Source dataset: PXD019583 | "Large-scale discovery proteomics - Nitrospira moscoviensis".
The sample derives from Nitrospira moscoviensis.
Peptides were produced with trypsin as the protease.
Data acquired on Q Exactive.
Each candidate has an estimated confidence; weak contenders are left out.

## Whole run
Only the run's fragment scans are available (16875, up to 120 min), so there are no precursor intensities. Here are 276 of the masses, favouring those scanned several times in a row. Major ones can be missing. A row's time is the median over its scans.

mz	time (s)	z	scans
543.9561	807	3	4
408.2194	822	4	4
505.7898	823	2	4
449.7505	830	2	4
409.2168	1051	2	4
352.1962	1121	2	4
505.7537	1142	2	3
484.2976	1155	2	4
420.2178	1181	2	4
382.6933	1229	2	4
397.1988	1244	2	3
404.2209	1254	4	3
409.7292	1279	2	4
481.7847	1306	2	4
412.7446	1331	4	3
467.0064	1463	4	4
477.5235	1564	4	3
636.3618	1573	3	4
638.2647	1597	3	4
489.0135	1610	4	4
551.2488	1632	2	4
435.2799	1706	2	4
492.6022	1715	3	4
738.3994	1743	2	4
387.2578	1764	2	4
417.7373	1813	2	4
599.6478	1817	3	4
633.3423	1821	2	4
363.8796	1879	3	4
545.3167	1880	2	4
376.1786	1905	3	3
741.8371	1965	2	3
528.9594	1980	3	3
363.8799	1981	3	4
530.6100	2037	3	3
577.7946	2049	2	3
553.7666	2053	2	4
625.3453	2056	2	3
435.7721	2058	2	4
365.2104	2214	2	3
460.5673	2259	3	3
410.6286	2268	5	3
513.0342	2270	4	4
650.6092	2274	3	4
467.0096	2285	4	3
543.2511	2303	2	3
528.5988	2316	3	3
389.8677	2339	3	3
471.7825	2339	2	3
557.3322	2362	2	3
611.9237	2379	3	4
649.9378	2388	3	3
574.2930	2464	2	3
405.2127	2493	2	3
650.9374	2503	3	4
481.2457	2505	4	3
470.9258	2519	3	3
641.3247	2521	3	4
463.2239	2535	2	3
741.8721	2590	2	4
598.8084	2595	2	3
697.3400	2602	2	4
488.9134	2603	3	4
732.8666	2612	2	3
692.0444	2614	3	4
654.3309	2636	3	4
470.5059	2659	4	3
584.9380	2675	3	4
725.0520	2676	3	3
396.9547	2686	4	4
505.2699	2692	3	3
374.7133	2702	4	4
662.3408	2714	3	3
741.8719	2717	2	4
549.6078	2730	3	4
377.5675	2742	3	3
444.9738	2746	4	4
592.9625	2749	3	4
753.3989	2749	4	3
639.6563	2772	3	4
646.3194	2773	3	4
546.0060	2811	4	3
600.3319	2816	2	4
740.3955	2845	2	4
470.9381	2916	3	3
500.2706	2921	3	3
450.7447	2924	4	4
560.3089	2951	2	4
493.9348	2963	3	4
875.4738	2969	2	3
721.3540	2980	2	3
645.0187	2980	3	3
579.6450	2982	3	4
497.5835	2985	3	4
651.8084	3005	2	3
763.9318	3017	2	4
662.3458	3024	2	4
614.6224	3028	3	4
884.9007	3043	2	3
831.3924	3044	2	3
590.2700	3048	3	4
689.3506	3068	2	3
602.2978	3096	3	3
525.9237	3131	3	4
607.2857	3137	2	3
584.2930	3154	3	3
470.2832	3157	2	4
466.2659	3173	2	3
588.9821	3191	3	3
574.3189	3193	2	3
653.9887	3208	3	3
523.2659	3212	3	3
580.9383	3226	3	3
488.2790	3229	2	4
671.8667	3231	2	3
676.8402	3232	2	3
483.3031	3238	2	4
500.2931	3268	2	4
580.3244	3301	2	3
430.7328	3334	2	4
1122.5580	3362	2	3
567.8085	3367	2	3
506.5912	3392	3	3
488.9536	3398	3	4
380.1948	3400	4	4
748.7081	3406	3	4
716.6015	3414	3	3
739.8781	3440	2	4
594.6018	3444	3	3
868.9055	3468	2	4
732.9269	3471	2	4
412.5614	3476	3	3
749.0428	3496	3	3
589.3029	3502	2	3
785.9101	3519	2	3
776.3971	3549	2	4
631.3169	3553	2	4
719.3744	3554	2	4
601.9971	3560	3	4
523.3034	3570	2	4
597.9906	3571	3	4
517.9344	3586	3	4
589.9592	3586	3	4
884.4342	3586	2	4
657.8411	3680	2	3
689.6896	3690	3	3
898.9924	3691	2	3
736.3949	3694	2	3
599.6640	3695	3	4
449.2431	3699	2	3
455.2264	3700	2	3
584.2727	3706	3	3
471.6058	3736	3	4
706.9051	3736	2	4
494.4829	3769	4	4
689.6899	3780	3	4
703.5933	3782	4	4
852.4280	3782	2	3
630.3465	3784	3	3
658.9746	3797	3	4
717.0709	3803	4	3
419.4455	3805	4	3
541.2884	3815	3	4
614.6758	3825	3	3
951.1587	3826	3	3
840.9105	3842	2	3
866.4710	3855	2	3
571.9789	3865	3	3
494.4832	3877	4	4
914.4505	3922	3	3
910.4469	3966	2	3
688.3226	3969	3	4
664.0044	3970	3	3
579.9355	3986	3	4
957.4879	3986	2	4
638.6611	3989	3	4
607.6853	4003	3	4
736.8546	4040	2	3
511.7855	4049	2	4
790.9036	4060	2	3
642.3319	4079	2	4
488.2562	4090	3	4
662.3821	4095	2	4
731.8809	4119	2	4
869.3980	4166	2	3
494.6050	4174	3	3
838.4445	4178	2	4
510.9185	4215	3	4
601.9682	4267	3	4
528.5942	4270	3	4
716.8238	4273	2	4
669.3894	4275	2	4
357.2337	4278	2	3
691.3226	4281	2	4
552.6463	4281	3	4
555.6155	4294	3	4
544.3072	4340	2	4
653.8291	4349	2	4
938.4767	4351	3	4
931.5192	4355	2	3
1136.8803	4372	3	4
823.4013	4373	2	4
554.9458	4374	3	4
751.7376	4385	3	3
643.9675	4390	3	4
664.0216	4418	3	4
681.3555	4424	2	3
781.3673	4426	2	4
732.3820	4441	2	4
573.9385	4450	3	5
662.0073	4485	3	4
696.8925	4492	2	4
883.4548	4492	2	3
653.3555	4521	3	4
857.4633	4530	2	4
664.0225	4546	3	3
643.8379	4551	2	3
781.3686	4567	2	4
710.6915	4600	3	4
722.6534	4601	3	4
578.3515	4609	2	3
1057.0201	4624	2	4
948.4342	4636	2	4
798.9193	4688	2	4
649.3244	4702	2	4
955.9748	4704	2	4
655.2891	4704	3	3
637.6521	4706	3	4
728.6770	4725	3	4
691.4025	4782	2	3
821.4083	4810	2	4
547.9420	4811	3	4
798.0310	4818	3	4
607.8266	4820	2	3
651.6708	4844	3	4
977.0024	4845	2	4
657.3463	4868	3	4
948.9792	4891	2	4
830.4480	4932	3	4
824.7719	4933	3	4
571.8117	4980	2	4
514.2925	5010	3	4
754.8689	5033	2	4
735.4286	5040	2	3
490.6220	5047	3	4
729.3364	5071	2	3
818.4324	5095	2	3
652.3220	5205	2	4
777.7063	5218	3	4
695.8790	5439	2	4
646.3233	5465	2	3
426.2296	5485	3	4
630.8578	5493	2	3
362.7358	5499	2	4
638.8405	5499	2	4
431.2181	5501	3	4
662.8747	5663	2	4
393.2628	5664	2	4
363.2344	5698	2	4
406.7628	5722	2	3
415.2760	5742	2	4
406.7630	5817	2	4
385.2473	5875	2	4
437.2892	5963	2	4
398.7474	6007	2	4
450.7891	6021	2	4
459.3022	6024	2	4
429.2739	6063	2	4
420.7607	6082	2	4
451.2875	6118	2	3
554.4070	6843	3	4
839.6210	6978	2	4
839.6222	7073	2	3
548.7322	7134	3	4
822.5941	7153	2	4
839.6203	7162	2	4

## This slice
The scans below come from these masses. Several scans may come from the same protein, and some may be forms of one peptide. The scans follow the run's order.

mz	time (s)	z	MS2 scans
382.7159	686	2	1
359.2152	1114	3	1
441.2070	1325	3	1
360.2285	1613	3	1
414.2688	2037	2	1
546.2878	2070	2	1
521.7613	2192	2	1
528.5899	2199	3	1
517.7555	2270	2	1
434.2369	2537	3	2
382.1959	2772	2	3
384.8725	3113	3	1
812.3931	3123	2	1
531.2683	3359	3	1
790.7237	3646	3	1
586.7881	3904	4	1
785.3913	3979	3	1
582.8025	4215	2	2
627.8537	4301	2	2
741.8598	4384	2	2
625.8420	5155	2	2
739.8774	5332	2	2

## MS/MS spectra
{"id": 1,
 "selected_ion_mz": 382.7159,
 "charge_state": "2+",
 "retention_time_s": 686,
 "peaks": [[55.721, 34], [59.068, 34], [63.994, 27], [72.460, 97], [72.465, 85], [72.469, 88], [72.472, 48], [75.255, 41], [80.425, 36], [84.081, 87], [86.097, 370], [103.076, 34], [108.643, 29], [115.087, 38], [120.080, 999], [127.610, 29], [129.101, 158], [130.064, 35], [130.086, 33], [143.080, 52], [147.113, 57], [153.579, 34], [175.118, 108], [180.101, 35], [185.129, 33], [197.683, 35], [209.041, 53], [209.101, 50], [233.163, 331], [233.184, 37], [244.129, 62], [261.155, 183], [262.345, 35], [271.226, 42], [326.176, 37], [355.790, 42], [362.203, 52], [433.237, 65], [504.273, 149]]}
Identified fragments: y1 +K (147.113), y3 +TN (362.203), y4 +A (433.237), b2 +FL (261.155), b5 +AAT (504.273), y1-H2O (129.101), y1-NH3 (130.086), y2-NH3 (244.129), a2 (233.163), internal AA-CO (115.087), internal AA (143.080), internal LA (185.129), immonium K-NH3 (84.081), immonium L/I (86.097), immonium F (120.080)
Interpretation: FLAATNK
Posterior probability: 0.98
Close rivals: n/a

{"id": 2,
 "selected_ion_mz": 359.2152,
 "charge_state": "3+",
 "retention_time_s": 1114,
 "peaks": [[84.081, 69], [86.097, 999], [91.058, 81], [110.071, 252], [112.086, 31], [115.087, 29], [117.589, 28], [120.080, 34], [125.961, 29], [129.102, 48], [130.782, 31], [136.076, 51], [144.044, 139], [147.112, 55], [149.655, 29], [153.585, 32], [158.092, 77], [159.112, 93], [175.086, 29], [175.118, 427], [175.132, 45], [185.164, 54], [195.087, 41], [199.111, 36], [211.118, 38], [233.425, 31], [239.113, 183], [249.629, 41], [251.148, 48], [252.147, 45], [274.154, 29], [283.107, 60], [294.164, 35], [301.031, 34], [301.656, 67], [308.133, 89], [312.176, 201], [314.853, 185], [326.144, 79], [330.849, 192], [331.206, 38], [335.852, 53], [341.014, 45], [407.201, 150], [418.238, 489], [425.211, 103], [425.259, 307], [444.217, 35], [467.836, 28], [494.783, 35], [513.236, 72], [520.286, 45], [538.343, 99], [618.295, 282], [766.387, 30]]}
Identified fragments: y1 +R (175.118), y2 +H (312.176), y3 +L (425.259), y4 +I (538.343), b2 +TH (239.113), b3 +S (326.144), b4 +V (425.211), y1-NH3 (158.092), y2-H2O (294.164), b3-H2O (308.133), b4-H2O (407.201), b5-H2O (520.286), a2 (211.118), internal LH (251.148), immonium L/I (86.097), immonium H (110.071), immonium R-NH3 (112.086)
Interpretation: THSVIILHR
Posterior probability: 0.99
Close rivals: n/a

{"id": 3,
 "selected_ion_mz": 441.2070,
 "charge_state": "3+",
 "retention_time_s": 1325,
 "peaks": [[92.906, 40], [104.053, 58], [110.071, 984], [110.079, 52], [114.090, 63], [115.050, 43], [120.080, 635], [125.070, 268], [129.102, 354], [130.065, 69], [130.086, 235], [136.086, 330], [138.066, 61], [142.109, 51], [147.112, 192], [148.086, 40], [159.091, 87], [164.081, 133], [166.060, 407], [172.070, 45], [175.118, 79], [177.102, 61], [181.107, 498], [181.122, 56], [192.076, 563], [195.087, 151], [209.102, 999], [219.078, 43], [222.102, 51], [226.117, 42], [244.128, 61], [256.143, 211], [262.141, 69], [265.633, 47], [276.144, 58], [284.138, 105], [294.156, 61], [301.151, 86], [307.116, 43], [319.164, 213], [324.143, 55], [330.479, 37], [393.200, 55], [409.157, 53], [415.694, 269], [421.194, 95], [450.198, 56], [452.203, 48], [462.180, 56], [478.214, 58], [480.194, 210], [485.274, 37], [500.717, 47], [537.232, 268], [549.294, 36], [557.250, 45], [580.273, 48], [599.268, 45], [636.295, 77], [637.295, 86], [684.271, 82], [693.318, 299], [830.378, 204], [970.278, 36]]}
Identified fragments: y1 +K (147.112), y2 +D (262.141), y3 +G (319.164), y4 +M (450.198), y5 +S (537.232), y6 +V (636.295), y7 +G (693.318), y8 +H (830.378), y8^2+ (415.694), y10^2+ +PW (557.250), b2 +AH (209.102), b7^2+ (393.200), y1-H2O (129.102), y1-NH3 (130.086), y2-H2O (244.128), y3-H2O (301.151), a2 (181.107), internal HG (195.087), internal SM (219.078), internal PW-CO (256.143), internal PW (284.138), internal HGV (294.156), internal WH (324.143), internal HPW (421.194), internal PWHG (478.214), immonium M (104.053), immonium H (110.071), immonium W (159.091)
Interpretation: AHPWHGVSMGDK
Posterior probability: 0.99
Close rivals: n/a

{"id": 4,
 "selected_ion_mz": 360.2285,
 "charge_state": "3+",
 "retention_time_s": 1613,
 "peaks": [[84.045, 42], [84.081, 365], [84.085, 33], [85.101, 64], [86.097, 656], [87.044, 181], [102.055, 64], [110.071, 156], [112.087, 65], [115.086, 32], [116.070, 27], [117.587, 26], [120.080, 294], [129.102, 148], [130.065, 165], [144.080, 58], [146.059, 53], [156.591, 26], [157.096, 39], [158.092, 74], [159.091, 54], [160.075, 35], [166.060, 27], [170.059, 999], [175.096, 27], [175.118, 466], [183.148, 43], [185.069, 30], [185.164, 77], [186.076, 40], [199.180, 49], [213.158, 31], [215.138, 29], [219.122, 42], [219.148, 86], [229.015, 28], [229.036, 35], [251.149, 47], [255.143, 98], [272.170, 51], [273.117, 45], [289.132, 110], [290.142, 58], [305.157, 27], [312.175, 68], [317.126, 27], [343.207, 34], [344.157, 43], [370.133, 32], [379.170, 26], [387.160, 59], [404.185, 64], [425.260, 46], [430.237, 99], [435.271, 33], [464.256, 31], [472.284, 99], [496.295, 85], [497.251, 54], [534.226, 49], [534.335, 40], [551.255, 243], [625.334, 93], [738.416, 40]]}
Identified fragments: y1 +R (175.118), y2 +H (312.175), y2^2+ (156.591), y3 +L (425.260), y4 +A (496.295), y5 +E (625.334), y6 +L (738.416), y1-NH3 (158.092), immonium E-H2O (84.045), immonium K-NH3 (84.081), immonium L/I (86.097), immonium E (102.055), immonium H (110.071), immonium R-NH3 (112.087)
Interpretation: KVLLEALHR
Posterior probability: 0.99
Close rivals: n/a

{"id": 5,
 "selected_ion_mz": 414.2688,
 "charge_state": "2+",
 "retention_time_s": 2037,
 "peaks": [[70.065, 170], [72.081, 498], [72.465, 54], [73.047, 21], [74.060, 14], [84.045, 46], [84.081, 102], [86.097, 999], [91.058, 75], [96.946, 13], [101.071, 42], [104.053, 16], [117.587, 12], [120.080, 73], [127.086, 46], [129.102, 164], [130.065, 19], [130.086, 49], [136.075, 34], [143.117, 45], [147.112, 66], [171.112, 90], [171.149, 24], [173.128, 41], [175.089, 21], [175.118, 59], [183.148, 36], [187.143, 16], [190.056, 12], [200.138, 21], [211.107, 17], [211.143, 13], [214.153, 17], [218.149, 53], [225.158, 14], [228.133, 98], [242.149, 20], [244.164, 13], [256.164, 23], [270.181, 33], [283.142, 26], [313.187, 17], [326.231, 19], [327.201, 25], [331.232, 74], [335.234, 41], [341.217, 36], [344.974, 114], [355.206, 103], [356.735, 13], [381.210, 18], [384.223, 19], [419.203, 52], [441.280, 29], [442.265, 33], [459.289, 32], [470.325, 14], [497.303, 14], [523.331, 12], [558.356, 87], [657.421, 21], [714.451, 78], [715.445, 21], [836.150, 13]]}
Identified fragments: y1 +K (147.112), y2 +A (218.149), y3 +L (331.232), y4 +Q (459.289), y5 +V (558.356), y6 +V (657.421), y7 +G (714.451), b2 +LG (171.112), b3 +V (270.181), b5 +VQ (497.303), y1-H2O (129.102), y1-NH3 (130.086), y2-H2O (200.138), y4-H2O (441.280), y4-NH3 (442.265), a2 (143.117), internal QL-CO (214.153), internal VQ (228.133), internal QL (242.149), internal GVV (256.164), internal QLA (313.187), internal VVQ (327.201), internal VQL (341.217), internal GVVQ (384.223), immonium V (72.081), immonium Q-NH3 (84.045), immonium K-NH3 (84.081), immonium L/I (86.097), immonium Q (101.071)
Interpretation: LGVVQLAK
Posterior probability: 0.99
Close rivals: n/a

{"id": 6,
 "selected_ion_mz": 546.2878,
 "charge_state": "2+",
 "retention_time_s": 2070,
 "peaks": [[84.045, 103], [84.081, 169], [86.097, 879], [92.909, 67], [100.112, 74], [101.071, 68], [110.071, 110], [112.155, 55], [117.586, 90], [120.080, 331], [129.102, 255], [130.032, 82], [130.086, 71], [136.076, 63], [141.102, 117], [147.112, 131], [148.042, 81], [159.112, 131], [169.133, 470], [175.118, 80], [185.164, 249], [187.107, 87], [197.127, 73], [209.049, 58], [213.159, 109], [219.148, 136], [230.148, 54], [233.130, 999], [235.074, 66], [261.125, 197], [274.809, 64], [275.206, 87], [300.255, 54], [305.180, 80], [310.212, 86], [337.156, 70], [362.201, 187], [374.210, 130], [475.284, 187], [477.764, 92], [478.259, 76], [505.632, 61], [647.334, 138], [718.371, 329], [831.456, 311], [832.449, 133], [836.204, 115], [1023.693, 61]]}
Identified fragments: y1 +K (147.112), y3 +GT (305.180), y4 +G (362.201), y5 +I (475.284), y7 +GD (647.334), y8 +A (718.371), y9 +L (831.456), b2 +M(ox)I (261.125), b3 +L (374.210), y1-H2O (129.102), y1-NH3 (130.086), y2-H2O (230.148), b2-CH4SO (197.127), b3-CH4SO (310.212), a2 (233.130), immonium K-NH3 (84.081), immonium L/I (86.097)
Interpretation: M(ox)ILAGDIGGTK
Posterior probability: 0.99
Close rivals: n/a

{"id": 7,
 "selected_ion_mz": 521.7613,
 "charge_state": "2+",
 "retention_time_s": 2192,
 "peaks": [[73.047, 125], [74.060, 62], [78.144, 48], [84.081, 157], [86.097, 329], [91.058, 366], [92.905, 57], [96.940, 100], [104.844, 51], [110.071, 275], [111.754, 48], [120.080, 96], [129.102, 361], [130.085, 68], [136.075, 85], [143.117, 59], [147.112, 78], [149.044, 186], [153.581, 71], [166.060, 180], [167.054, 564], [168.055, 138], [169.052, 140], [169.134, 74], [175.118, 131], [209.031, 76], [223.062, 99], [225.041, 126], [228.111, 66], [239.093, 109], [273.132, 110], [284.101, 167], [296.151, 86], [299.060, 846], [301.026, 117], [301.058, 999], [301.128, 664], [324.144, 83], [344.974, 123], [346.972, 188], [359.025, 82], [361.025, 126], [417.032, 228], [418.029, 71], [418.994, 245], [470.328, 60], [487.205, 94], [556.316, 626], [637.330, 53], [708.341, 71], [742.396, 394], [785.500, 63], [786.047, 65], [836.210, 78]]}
Identified fragments: y1 +R (175.118), y5 (556.316), y6 +W (742.396), b2 +YH (301.128), b3 +W (487.205), a2 (273.132), immonium L/I (86.097), immonium H (110.071), immonium Y (136.075)
Interpretation: YHWPGNIR
Posterior probability: 0.90
Close rivals: n/a

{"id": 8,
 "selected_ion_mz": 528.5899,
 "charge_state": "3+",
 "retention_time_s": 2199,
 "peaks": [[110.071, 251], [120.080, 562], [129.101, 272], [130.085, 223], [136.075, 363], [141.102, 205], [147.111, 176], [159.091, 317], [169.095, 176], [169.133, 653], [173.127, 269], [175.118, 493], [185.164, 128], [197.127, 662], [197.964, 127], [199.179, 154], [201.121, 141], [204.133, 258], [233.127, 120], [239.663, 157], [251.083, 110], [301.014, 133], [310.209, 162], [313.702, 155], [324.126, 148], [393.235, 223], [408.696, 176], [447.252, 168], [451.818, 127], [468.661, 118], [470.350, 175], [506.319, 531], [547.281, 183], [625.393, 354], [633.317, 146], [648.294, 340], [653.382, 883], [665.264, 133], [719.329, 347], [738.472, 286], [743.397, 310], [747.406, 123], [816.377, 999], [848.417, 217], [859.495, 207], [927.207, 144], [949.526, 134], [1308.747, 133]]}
Identified fragments: y1 +K (147.111), y2 +G (204.133), y6 (547.281), y8 +PV (743.397), b2 +VT (201.121), b14^2+ (719.329), y1-H2O (129.101), y1-NH3 (130.085), a2 (173.127), immonium H (110.071), immonium W (159.091)
Interpretation: VTWMGHEPVTAGNGK
Posterior probability: 0.90
Close rivals: n/a
Probably mixed in: RHVLFIPANETER, 3+, precursor 527.95. Ions: y1 (175.118), b3 (393.235), b4 (506.319), y5 (648.294), b5 (653.382), y7 (816.377)

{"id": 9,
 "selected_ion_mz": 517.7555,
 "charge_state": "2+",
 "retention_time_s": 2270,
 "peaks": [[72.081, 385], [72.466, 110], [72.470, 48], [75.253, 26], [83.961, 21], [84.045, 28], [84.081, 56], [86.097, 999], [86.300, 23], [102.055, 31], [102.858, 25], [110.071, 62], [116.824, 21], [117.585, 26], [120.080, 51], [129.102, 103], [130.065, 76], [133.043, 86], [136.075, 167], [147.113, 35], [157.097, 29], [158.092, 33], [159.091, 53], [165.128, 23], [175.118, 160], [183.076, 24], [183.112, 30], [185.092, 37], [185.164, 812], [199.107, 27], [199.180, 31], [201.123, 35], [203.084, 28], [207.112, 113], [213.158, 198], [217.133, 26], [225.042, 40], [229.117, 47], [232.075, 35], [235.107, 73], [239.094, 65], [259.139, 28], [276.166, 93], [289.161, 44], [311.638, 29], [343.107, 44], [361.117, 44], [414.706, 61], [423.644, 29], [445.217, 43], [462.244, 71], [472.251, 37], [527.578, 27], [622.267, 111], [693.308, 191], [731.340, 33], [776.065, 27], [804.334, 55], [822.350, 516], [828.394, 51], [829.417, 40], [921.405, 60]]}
Identified fragments: y1 +R (175.118), y2 +T (276.166), y3 +W (462.244), y4 +C(cam) (622.267), y4^2+ (311.638), y5 +A (693.308), y6 +E (822.350), b2 +LV (213.158), y1-NH3 (158.092), y2-NH3 (259.139), y3-NH3 (445.217), y6-H2O (804.334), a2 (185.164), internal VE-CO (201.123), internal VE (229.117), internal AC(cam) (232.075), internal EAC(cam)-H2O (343.107), internal EAC(cam) (361.117), immonium V (72.081), immonium E-H2O (84.045), immonium L/I (86.097), immonium E (102.055), immonium C(cam) (133.043), immonium W (159.091)
Interpretation: LVEAC(cam)WTR
Posterior probability: 0.99
Close rivals: n/a

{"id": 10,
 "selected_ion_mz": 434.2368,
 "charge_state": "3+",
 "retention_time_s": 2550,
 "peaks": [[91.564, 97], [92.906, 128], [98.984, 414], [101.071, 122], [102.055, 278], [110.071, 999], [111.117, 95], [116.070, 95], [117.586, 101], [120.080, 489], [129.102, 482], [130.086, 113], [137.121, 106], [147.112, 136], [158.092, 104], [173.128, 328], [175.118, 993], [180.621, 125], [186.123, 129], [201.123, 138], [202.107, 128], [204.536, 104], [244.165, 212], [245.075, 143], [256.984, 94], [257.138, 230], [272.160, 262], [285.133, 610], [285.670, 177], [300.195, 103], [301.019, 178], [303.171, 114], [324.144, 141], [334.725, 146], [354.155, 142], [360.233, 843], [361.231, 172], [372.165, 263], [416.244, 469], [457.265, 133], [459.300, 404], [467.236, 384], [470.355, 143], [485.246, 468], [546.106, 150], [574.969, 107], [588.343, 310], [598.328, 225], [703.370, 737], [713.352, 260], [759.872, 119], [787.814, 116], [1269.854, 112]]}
Identified fragments: y1 +R (175.118), y3 +GK (360.233), y3^2+ (180.621), y4 +V (459.300), y5 +E (588.343), y6 +D (703.370), b2 +HF (285.133), b3 +S (372.165), b4 +L (485.246), b5 +I (598.328), b6 +D (713.352), y1-NH3 (158.092), y5-H2O^2+ (285.670), b3-H2O (354.155), b4-H2O (467.236), a2 (257.138), internal SL-CO (173.128), internal GK (186.123), internal SL (201.123), internal DE (245.075), immonium E (102.055), immonium H (110.071), immonium F (120.080)
Interpretation: HFSLIDEVGKR
Posterior probability: 0.99
Close rivals: n/a

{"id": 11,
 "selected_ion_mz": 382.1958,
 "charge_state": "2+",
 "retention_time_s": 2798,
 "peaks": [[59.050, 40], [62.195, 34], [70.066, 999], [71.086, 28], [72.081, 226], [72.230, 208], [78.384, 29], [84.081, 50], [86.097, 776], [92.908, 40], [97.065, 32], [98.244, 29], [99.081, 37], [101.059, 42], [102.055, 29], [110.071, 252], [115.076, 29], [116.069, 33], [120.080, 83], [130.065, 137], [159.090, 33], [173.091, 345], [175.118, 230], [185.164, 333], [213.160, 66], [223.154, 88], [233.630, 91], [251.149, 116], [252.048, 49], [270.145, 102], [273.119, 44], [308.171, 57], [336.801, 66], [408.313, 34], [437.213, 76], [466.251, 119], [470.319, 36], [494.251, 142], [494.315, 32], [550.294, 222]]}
Identified fragments: y2 +PG (173.091), y3 +P (270.145), b2 +HL (251.149), b3 +G (308.171), b4 +W (494.251), a2 (223.154), a4 (466.251), immonium P (70.066), immonium L/I (86.097), immonium H (110.071), immonium W (159.090)
Interpretation: HLGWPPG
Posterior probability: 0.90
Close rivals: n/a

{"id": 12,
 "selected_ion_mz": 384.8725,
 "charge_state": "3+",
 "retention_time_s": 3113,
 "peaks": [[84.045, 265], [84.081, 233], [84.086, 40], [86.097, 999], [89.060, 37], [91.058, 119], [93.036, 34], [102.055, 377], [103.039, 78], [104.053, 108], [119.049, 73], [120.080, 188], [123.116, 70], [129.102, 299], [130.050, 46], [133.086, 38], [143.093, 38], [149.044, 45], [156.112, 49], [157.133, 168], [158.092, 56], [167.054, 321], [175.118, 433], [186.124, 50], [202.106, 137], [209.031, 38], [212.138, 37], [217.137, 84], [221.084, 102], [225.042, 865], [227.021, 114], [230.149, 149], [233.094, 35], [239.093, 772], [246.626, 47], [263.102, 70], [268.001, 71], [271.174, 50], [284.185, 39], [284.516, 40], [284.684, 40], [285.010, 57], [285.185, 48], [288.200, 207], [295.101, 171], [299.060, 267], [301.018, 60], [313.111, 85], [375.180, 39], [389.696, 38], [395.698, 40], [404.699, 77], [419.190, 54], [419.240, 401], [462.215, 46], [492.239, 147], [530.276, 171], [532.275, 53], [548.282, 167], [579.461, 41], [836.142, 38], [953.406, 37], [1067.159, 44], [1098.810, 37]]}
Identified fragments: y1 +R (175.118), y2 +I (288.200), y3 +M (419.240), y4 +E (548.282), b2 +TK (230.149), b4 +FD (492.239), b4^2+ (246.626), y1-NH3 (158.092), y2-NH3 (271.174), y4-H2O (530.276), b2-H2O (212.138), immonium E-H2O (84.045), immonium K-NH3 (84.081), immonium L/I (86.097), immonium E (102.055), immonium M (104.053), immonium F (120.080)
Interpretation: TKFDLEMIR
Posterior probability: 0.99
Close rivals: n/a

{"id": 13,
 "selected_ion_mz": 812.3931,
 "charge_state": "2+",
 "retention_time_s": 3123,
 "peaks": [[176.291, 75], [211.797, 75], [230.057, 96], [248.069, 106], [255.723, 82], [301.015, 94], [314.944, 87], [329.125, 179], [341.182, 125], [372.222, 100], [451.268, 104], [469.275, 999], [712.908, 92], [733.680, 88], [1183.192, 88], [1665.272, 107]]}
Identified fragments: y4 (372.222), y5 +P (469.275), b2 +C(cam)S (248.069), b2-H2O (230.057), b3-H2O (329.125)
Interpretation: C(cam)SVTAGSMVYVPPGAK
Posterior probability: 0.60
Close rivals: anything else (confidence 0.40)

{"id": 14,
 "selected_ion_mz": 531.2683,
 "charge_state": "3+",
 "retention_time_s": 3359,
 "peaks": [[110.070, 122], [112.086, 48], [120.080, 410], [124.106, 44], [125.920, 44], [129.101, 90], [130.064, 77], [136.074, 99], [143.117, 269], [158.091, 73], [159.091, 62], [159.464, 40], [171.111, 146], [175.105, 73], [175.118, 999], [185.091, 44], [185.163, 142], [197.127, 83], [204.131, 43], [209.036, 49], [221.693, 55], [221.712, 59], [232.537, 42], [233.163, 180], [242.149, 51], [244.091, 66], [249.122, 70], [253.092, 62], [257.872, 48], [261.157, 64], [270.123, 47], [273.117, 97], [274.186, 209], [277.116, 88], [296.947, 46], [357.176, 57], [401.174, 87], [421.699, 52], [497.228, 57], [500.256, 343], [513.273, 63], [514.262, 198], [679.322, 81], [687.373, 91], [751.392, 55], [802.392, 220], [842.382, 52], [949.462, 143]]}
Identified fragments: y1 +R (175.118), y4 +PNN (500.256), b2 +AV (171.111), y1-NH3 (158.091), a2 (143.117), immonium H (110.070), immonium R-NH3 (112.086), immonium W (159.091)
Interpretation: AVQWIEDHLPNNR
Posterior probability: 0.90
Close rivals: n/a

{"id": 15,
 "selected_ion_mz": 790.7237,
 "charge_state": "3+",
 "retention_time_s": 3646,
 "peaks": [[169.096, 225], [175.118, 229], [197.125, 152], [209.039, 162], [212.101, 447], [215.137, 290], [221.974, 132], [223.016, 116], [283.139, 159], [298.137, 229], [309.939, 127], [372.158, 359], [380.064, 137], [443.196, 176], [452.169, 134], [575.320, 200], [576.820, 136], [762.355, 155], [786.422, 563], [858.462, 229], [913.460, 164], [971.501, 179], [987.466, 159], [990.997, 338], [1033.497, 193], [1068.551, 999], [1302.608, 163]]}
Identified fragments: y1 +R (175.118), y6 (786.422), y8 +NA (971.501), y9 +P (1068.551), y17^2+ (990.997), b11 (1302.608), b3-H2O (372.158), b4-H2O (443.196), b6-H2O (762.355), b8-H2O (987.466), a2 (215.137), internal PA (169.096), internal PN (212.101), internal PNA (283.139), internal PAE (298.137)
Interpretation: EIM(ox)AYRPQPAEPNAPNWTIR
Posterior probability: 0.90
Close rivals: n/a

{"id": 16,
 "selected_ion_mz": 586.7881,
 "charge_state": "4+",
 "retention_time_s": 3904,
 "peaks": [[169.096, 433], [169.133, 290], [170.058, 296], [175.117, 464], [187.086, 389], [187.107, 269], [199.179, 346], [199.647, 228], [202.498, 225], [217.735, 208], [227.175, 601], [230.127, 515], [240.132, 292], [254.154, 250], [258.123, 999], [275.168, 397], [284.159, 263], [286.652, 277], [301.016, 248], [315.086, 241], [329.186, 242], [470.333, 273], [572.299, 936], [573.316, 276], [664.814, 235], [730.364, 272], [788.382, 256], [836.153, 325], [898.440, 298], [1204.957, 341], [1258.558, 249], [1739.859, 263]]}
Identified fragments: none made
Interpretation: no peptide assigned

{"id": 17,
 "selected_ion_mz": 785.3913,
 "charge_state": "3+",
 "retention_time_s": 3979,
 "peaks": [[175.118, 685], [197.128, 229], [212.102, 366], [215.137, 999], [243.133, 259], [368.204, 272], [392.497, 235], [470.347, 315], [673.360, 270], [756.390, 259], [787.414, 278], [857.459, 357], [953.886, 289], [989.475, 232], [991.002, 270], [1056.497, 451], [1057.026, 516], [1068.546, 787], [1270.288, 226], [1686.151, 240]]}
Compared with scan 15, the neutral mass is about 16.00 Da lighter. Shared peaks include scan 15's y1, y9 and y17^2+.
Identified fragments: y1 +R (175.118), y7 (857.459), y9 +PN (1068.546), y17^2+ (991.002), b2 +EI (243.133), b8 (989.475), a2 (215.137), internal PN (212.102)
Interpretation: EIMAYRPQPAEPNAPNWTIR
Posterior probability: 0.90
Close rivals: n/a

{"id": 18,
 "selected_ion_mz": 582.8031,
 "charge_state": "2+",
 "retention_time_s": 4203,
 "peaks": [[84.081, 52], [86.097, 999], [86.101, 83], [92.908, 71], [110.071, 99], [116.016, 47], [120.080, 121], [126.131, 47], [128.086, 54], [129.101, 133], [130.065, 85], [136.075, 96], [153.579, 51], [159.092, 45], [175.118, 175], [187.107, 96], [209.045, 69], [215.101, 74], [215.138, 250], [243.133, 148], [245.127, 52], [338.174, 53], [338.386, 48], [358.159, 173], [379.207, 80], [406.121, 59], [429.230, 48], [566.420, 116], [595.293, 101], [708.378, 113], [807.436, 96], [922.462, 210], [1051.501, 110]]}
Identified fragments: y1 +R (175.118), y2 +Y (338.174), y4 +WA (595.293), y5 +L (708.378), y6 +V (807.436), y7 +D (922.462), y8 +E (1051.501), b2 +IE (243.133), b3 +D (358.159), a2 (215.138), internal DV-CO (187.107), internal DV (215.101), immonium L/I (86.097), immonium Y (136.075), immonium W (159.092)
Interpretation: IEDVLWAYR
Posterior probability: 0.99
Close rivals: n/a

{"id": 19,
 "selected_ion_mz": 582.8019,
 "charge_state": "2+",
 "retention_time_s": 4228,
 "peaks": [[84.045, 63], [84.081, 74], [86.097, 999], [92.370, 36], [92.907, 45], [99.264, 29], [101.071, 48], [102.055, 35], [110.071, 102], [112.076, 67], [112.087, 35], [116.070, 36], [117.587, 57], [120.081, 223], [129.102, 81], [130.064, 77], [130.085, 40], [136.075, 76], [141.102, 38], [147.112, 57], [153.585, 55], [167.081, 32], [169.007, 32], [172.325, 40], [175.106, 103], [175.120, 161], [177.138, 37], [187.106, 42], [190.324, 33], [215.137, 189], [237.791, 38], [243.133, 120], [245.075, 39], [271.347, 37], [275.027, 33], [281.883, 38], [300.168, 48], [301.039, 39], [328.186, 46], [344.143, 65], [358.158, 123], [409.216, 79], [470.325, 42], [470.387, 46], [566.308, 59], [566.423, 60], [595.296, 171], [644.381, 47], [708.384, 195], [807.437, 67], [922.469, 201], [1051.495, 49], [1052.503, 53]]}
Same precursor as scan 18 and at about the same time. Shared peaks include scan 18's b2, b3, y1, y4, y5, y6, y7 and y8.
Identified fragments: y1 +R (175.120), y3 +AY (409.216), y4 +W (595.296), y5 +L (708.384), y6 +V (807.437), y7 +D (922.469), y8 +E (1051.495), b2 +IE (243.133), b3 +D (358.158), a2 (215.137), internal ED (245.075), internal LW (300.168), internal DVL (328.186), internal EDV (344.143), immonium E-H2O (84.045), immonium L/I (86.097), immonium E (102.055), immonium R-NH3 (112.087), immonium Y (136.075), y8 13C (1052.503)
Interpretation: IEDVLWAYR
Posterior probability: 0.99
Close rivals: n/a

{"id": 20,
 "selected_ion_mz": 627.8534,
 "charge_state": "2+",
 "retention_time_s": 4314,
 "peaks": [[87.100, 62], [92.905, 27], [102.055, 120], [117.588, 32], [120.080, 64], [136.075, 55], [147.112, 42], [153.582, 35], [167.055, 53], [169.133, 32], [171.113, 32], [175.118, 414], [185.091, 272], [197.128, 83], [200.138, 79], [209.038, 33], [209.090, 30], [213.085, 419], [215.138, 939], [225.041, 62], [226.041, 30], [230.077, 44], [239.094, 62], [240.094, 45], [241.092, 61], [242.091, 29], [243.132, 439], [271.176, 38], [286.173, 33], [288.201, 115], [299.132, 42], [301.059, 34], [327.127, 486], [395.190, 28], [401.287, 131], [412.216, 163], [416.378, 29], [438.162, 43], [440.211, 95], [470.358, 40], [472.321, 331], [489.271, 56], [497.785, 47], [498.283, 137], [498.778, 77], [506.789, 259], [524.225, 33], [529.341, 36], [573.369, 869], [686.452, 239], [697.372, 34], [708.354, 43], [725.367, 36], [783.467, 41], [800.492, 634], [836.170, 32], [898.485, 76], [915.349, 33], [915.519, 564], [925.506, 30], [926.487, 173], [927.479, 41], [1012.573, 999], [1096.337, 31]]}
Identified fragments: y1 +R (175.118), y2 +I (288.201), y3 +L (401.287), y4 +A (472.321), y5 +T (573.369), y6 +L (686.452), y7 +N (800.492), y8 +D (915.519), y9 +P (1012.573), y9^2+ (506.789), b2 +IE (243.132), y2-NH3 (271.176), y7-NH3 (783.467), y9-H2O^2+ (497.785), a2 (215.138), internal PD-CO (185.091), internal PD (213.085), internal DN (230.077), internal LTA (286.173), internal PDN (327.127), internal PDNL (440.211), immonium E (102.055)
Interpretation: IEPDNLTALIR
Posterior probability: 0.99
Close rivals: n/a

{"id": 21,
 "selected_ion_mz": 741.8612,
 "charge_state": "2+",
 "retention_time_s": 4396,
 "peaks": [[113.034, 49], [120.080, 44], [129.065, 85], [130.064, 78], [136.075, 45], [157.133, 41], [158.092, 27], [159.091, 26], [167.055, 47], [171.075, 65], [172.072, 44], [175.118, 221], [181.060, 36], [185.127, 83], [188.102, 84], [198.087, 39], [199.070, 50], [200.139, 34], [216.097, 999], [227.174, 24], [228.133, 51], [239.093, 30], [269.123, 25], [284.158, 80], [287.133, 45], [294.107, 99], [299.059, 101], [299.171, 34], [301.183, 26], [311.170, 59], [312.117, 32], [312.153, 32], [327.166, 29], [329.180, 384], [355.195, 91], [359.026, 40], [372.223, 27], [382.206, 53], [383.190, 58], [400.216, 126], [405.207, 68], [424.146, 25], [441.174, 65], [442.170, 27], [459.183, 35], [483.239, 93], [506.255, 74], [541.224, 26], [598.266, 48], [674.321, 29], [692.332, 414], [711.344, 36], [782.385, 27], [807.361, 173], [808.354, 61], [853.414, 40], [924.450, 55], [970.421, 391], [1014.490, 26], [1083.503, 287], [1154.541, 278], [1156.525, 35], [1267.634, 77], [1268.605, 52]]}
Identified fragments: y1 +R (175.118), y3 +TE (405.207), y4 +T (506.255), y5 +W (692.332), y6 +D (807.361), y7 +Y (970.421), y8 +L (1083.503), y9 +A (1154.541), y10 +L (1267.634), b2 +TN (216.097), b3 +L (329.180), b4 +A (400.216), y1-NH3 (158.092), y2-NH3 (287.133), y5-H2O (674.321), b2-H2O (198.087), b2-NH3 (199.070), b3-H2O (311.170), b3-NH3 (312.153), b4-H2O (382.206), b4-NH3 (383.190), a2 (188.102), a3 (301.183), a4 (372.223), internal LA-CO (157.133), internal LA (185.127), internal NL-CO (200.139), internal NL (228.133), internal NLA (299.171), immonium Y (136.075), immonium W (159.091)
Interpretation: TNLALYDWTTER
Posterior probability: 0.99
Close rivals: n/a

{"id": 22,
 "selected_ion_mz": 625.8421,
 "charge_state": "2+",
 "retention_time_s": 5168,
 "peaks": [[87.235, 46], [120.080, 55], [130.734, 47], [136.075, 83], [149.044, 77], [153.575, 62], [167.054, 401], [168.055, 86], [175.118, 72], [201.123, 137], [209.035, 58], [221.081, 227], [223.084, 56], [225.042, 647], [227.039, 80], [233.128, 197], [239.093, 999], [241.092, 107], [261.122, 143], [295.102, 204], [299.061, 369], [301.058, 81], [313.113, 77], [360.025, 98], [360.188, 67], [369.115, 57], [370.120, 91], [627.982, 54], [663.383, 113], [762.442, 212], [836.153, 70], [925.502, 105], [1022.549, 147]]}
Identified fragments: y1 +R (175.118), y5 (663.383), y6 +V (762.442), y7 +Y (925.502), y8 +P (1022.549), a2 (201.123), immonium F (120.080), immonium Y (136.075)
Interpretation: VEPYVLDFIR
Posterior probability: 0.99
Close rivals: n/a

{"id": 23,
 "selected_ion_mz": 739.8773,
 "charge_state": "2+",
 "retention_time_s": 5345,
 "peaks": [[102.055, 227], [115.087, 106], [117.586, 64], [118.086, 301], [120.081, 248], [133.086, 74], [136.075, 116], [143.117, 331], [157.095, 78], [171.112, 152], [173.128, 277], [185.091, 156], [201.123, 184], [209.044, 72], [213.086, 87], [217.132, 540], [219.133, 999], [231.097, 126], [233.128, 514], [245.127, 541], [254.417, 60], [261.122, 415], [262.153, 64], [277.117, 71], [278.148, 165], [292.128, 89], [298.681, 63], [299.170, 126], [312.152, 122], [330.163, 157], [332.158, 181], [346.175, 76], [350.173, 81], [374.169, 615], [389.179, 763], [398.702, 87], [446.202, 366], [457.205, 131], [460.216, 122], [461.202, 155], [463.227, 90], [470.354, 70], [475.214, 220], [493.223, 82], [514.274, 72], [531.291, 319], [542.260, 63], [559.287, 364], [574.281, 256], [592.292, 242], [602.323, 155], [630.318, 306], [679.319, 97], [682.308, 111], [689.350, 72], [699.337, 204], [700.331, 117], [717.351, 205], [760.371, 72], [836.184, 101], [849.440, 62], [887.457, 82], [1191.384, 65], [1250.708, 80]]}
Identified fragments: y1 +V (118.086), y2 +T (219.133), y5 +PFE (592.292), y6 +S (679.319), b2 +AV (171.112), b5 +PYQ (559.287), b9 (887.457), y2-H2O (201.123), y3-H2O (330.163), y5-H2O (574.281), b5-NH3 (542.260), a2 (143.117), a5 (531.291), internal QGI (299.170), internal SPF (332.158), internal PFE (374.169), internal PYQ (389.179), internal PYQG (446.202), internal SPFE (461.202), internal PFET (475.214), internal PYQGIA (630.318), immonium E (102.055), immonium F (120.081), immonium Y (136.075)
Interpretation: AVPYQGIASPFETV
Posterior probability: 0.90
Close rivals: n/a

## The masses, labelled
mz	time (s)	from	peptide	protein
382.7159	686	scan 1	FLAATNK	Sigma-54 dependent transcriptional regulator (A0A0K2GEB8)
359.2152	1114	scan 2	THSVIILHR	Uncharacterized protein (A0A0K2G8Y3)
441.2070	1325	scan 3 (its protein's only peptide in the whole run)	AHPWHGVSMGDK	ppa (rests on one peptide)
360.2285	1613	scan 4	KVLLEALHR	Sigma-54 dependent transcriptional regulator (A0A0K2GEB8)
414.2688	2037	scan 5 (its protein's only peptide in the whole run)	LGVVQLAK	DUF374 domain-containing protein (A0A0K2GG50) (rests on one peptide)
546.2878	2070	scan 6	M(ox)ILAGDIGGTK	glk
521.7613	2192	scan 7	YHWPGNIR	Sigma-54 dependent transcriptional regulator (A0A0K2GEB8)
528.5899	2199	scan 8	VTWMGHEPVTAGNGK	Sigma-54 dependent transcriptional regulator (A0A0K2GEB8)
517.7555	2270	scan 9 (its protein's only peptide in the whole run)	LVEAC(cam)WTR	PilZ domain-containing protein (A0A0K2GBZ4) (rests on one peptide)
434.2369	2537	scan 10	HFSLIDEVGKR	purN
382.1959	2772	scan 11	HLGWPPG	Putative HIT-like protein (A0A0K2G8L1)
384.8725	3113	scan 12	TKFDLEMIR	uvrB
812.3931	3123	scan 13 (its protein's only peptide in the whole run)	C(cam)SVTAGSMVYVPPGAK (uncertain)	Cupin type-2 domain-containing protein (A0A0K2G8V7), if the peptide is right (rests on one peptide)
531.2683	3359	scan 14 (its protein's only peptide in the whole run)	AVQWIEDHLPNNR	Uncharacterized protein (A0A0K2G840) (rests on one peptide)
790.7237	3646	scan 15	EIM(ox)AYRPQPAEPNAPNWTIR	galT
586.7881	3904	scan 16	unlabelled	-
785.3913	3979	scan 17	EIMAYRPQPAEPNAPNWTIR	galT
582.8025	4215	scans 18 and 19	IEDVLWAYR	galT
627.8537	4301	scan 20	IEPDNLTALIR	Uncharacterized protein (A0A0K2G8Y3)
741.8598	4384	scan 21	TNLALYDWTTER	glk
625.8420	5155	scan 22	VEPYVLDFIR	Uncharacterized protein (A0A0K2GGQ6)
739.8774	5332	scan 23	AVPYQGIASPFETV	Uncharacterized protein (A0A0K2G8Y3)

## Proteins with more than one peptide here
- Scans 1, 4, 7 and 8: 4 peptides of Sigma-54 dependent transcriptional regulator (NITMOv2_2895, A0A0K2GEB8). These scans cover residues 22-36, 290-296, 365-372 and 426-434 of its 478 residues.
- Scans 2, 20 and 23: 3 peptides of Uncharacterized protein (NITMOv2_0971, A0A0K2G8Y3). These scans cover residues 183-193, 296-304 and 452-465 of its 465 residues.
- Scans 6 and 21: 2 peptides of Glucokinase (glk, A0A0K2G7X1). These scans cover residues 1-23 of its 355 residues.
- Scans 15, 17, 18 and 19: 2 peptides of Galactose-1-phosphate uridylyltransferase (galT, A0A0K2GGP8). These scans cover residues 54-73 and 126-134 of its 334 residues.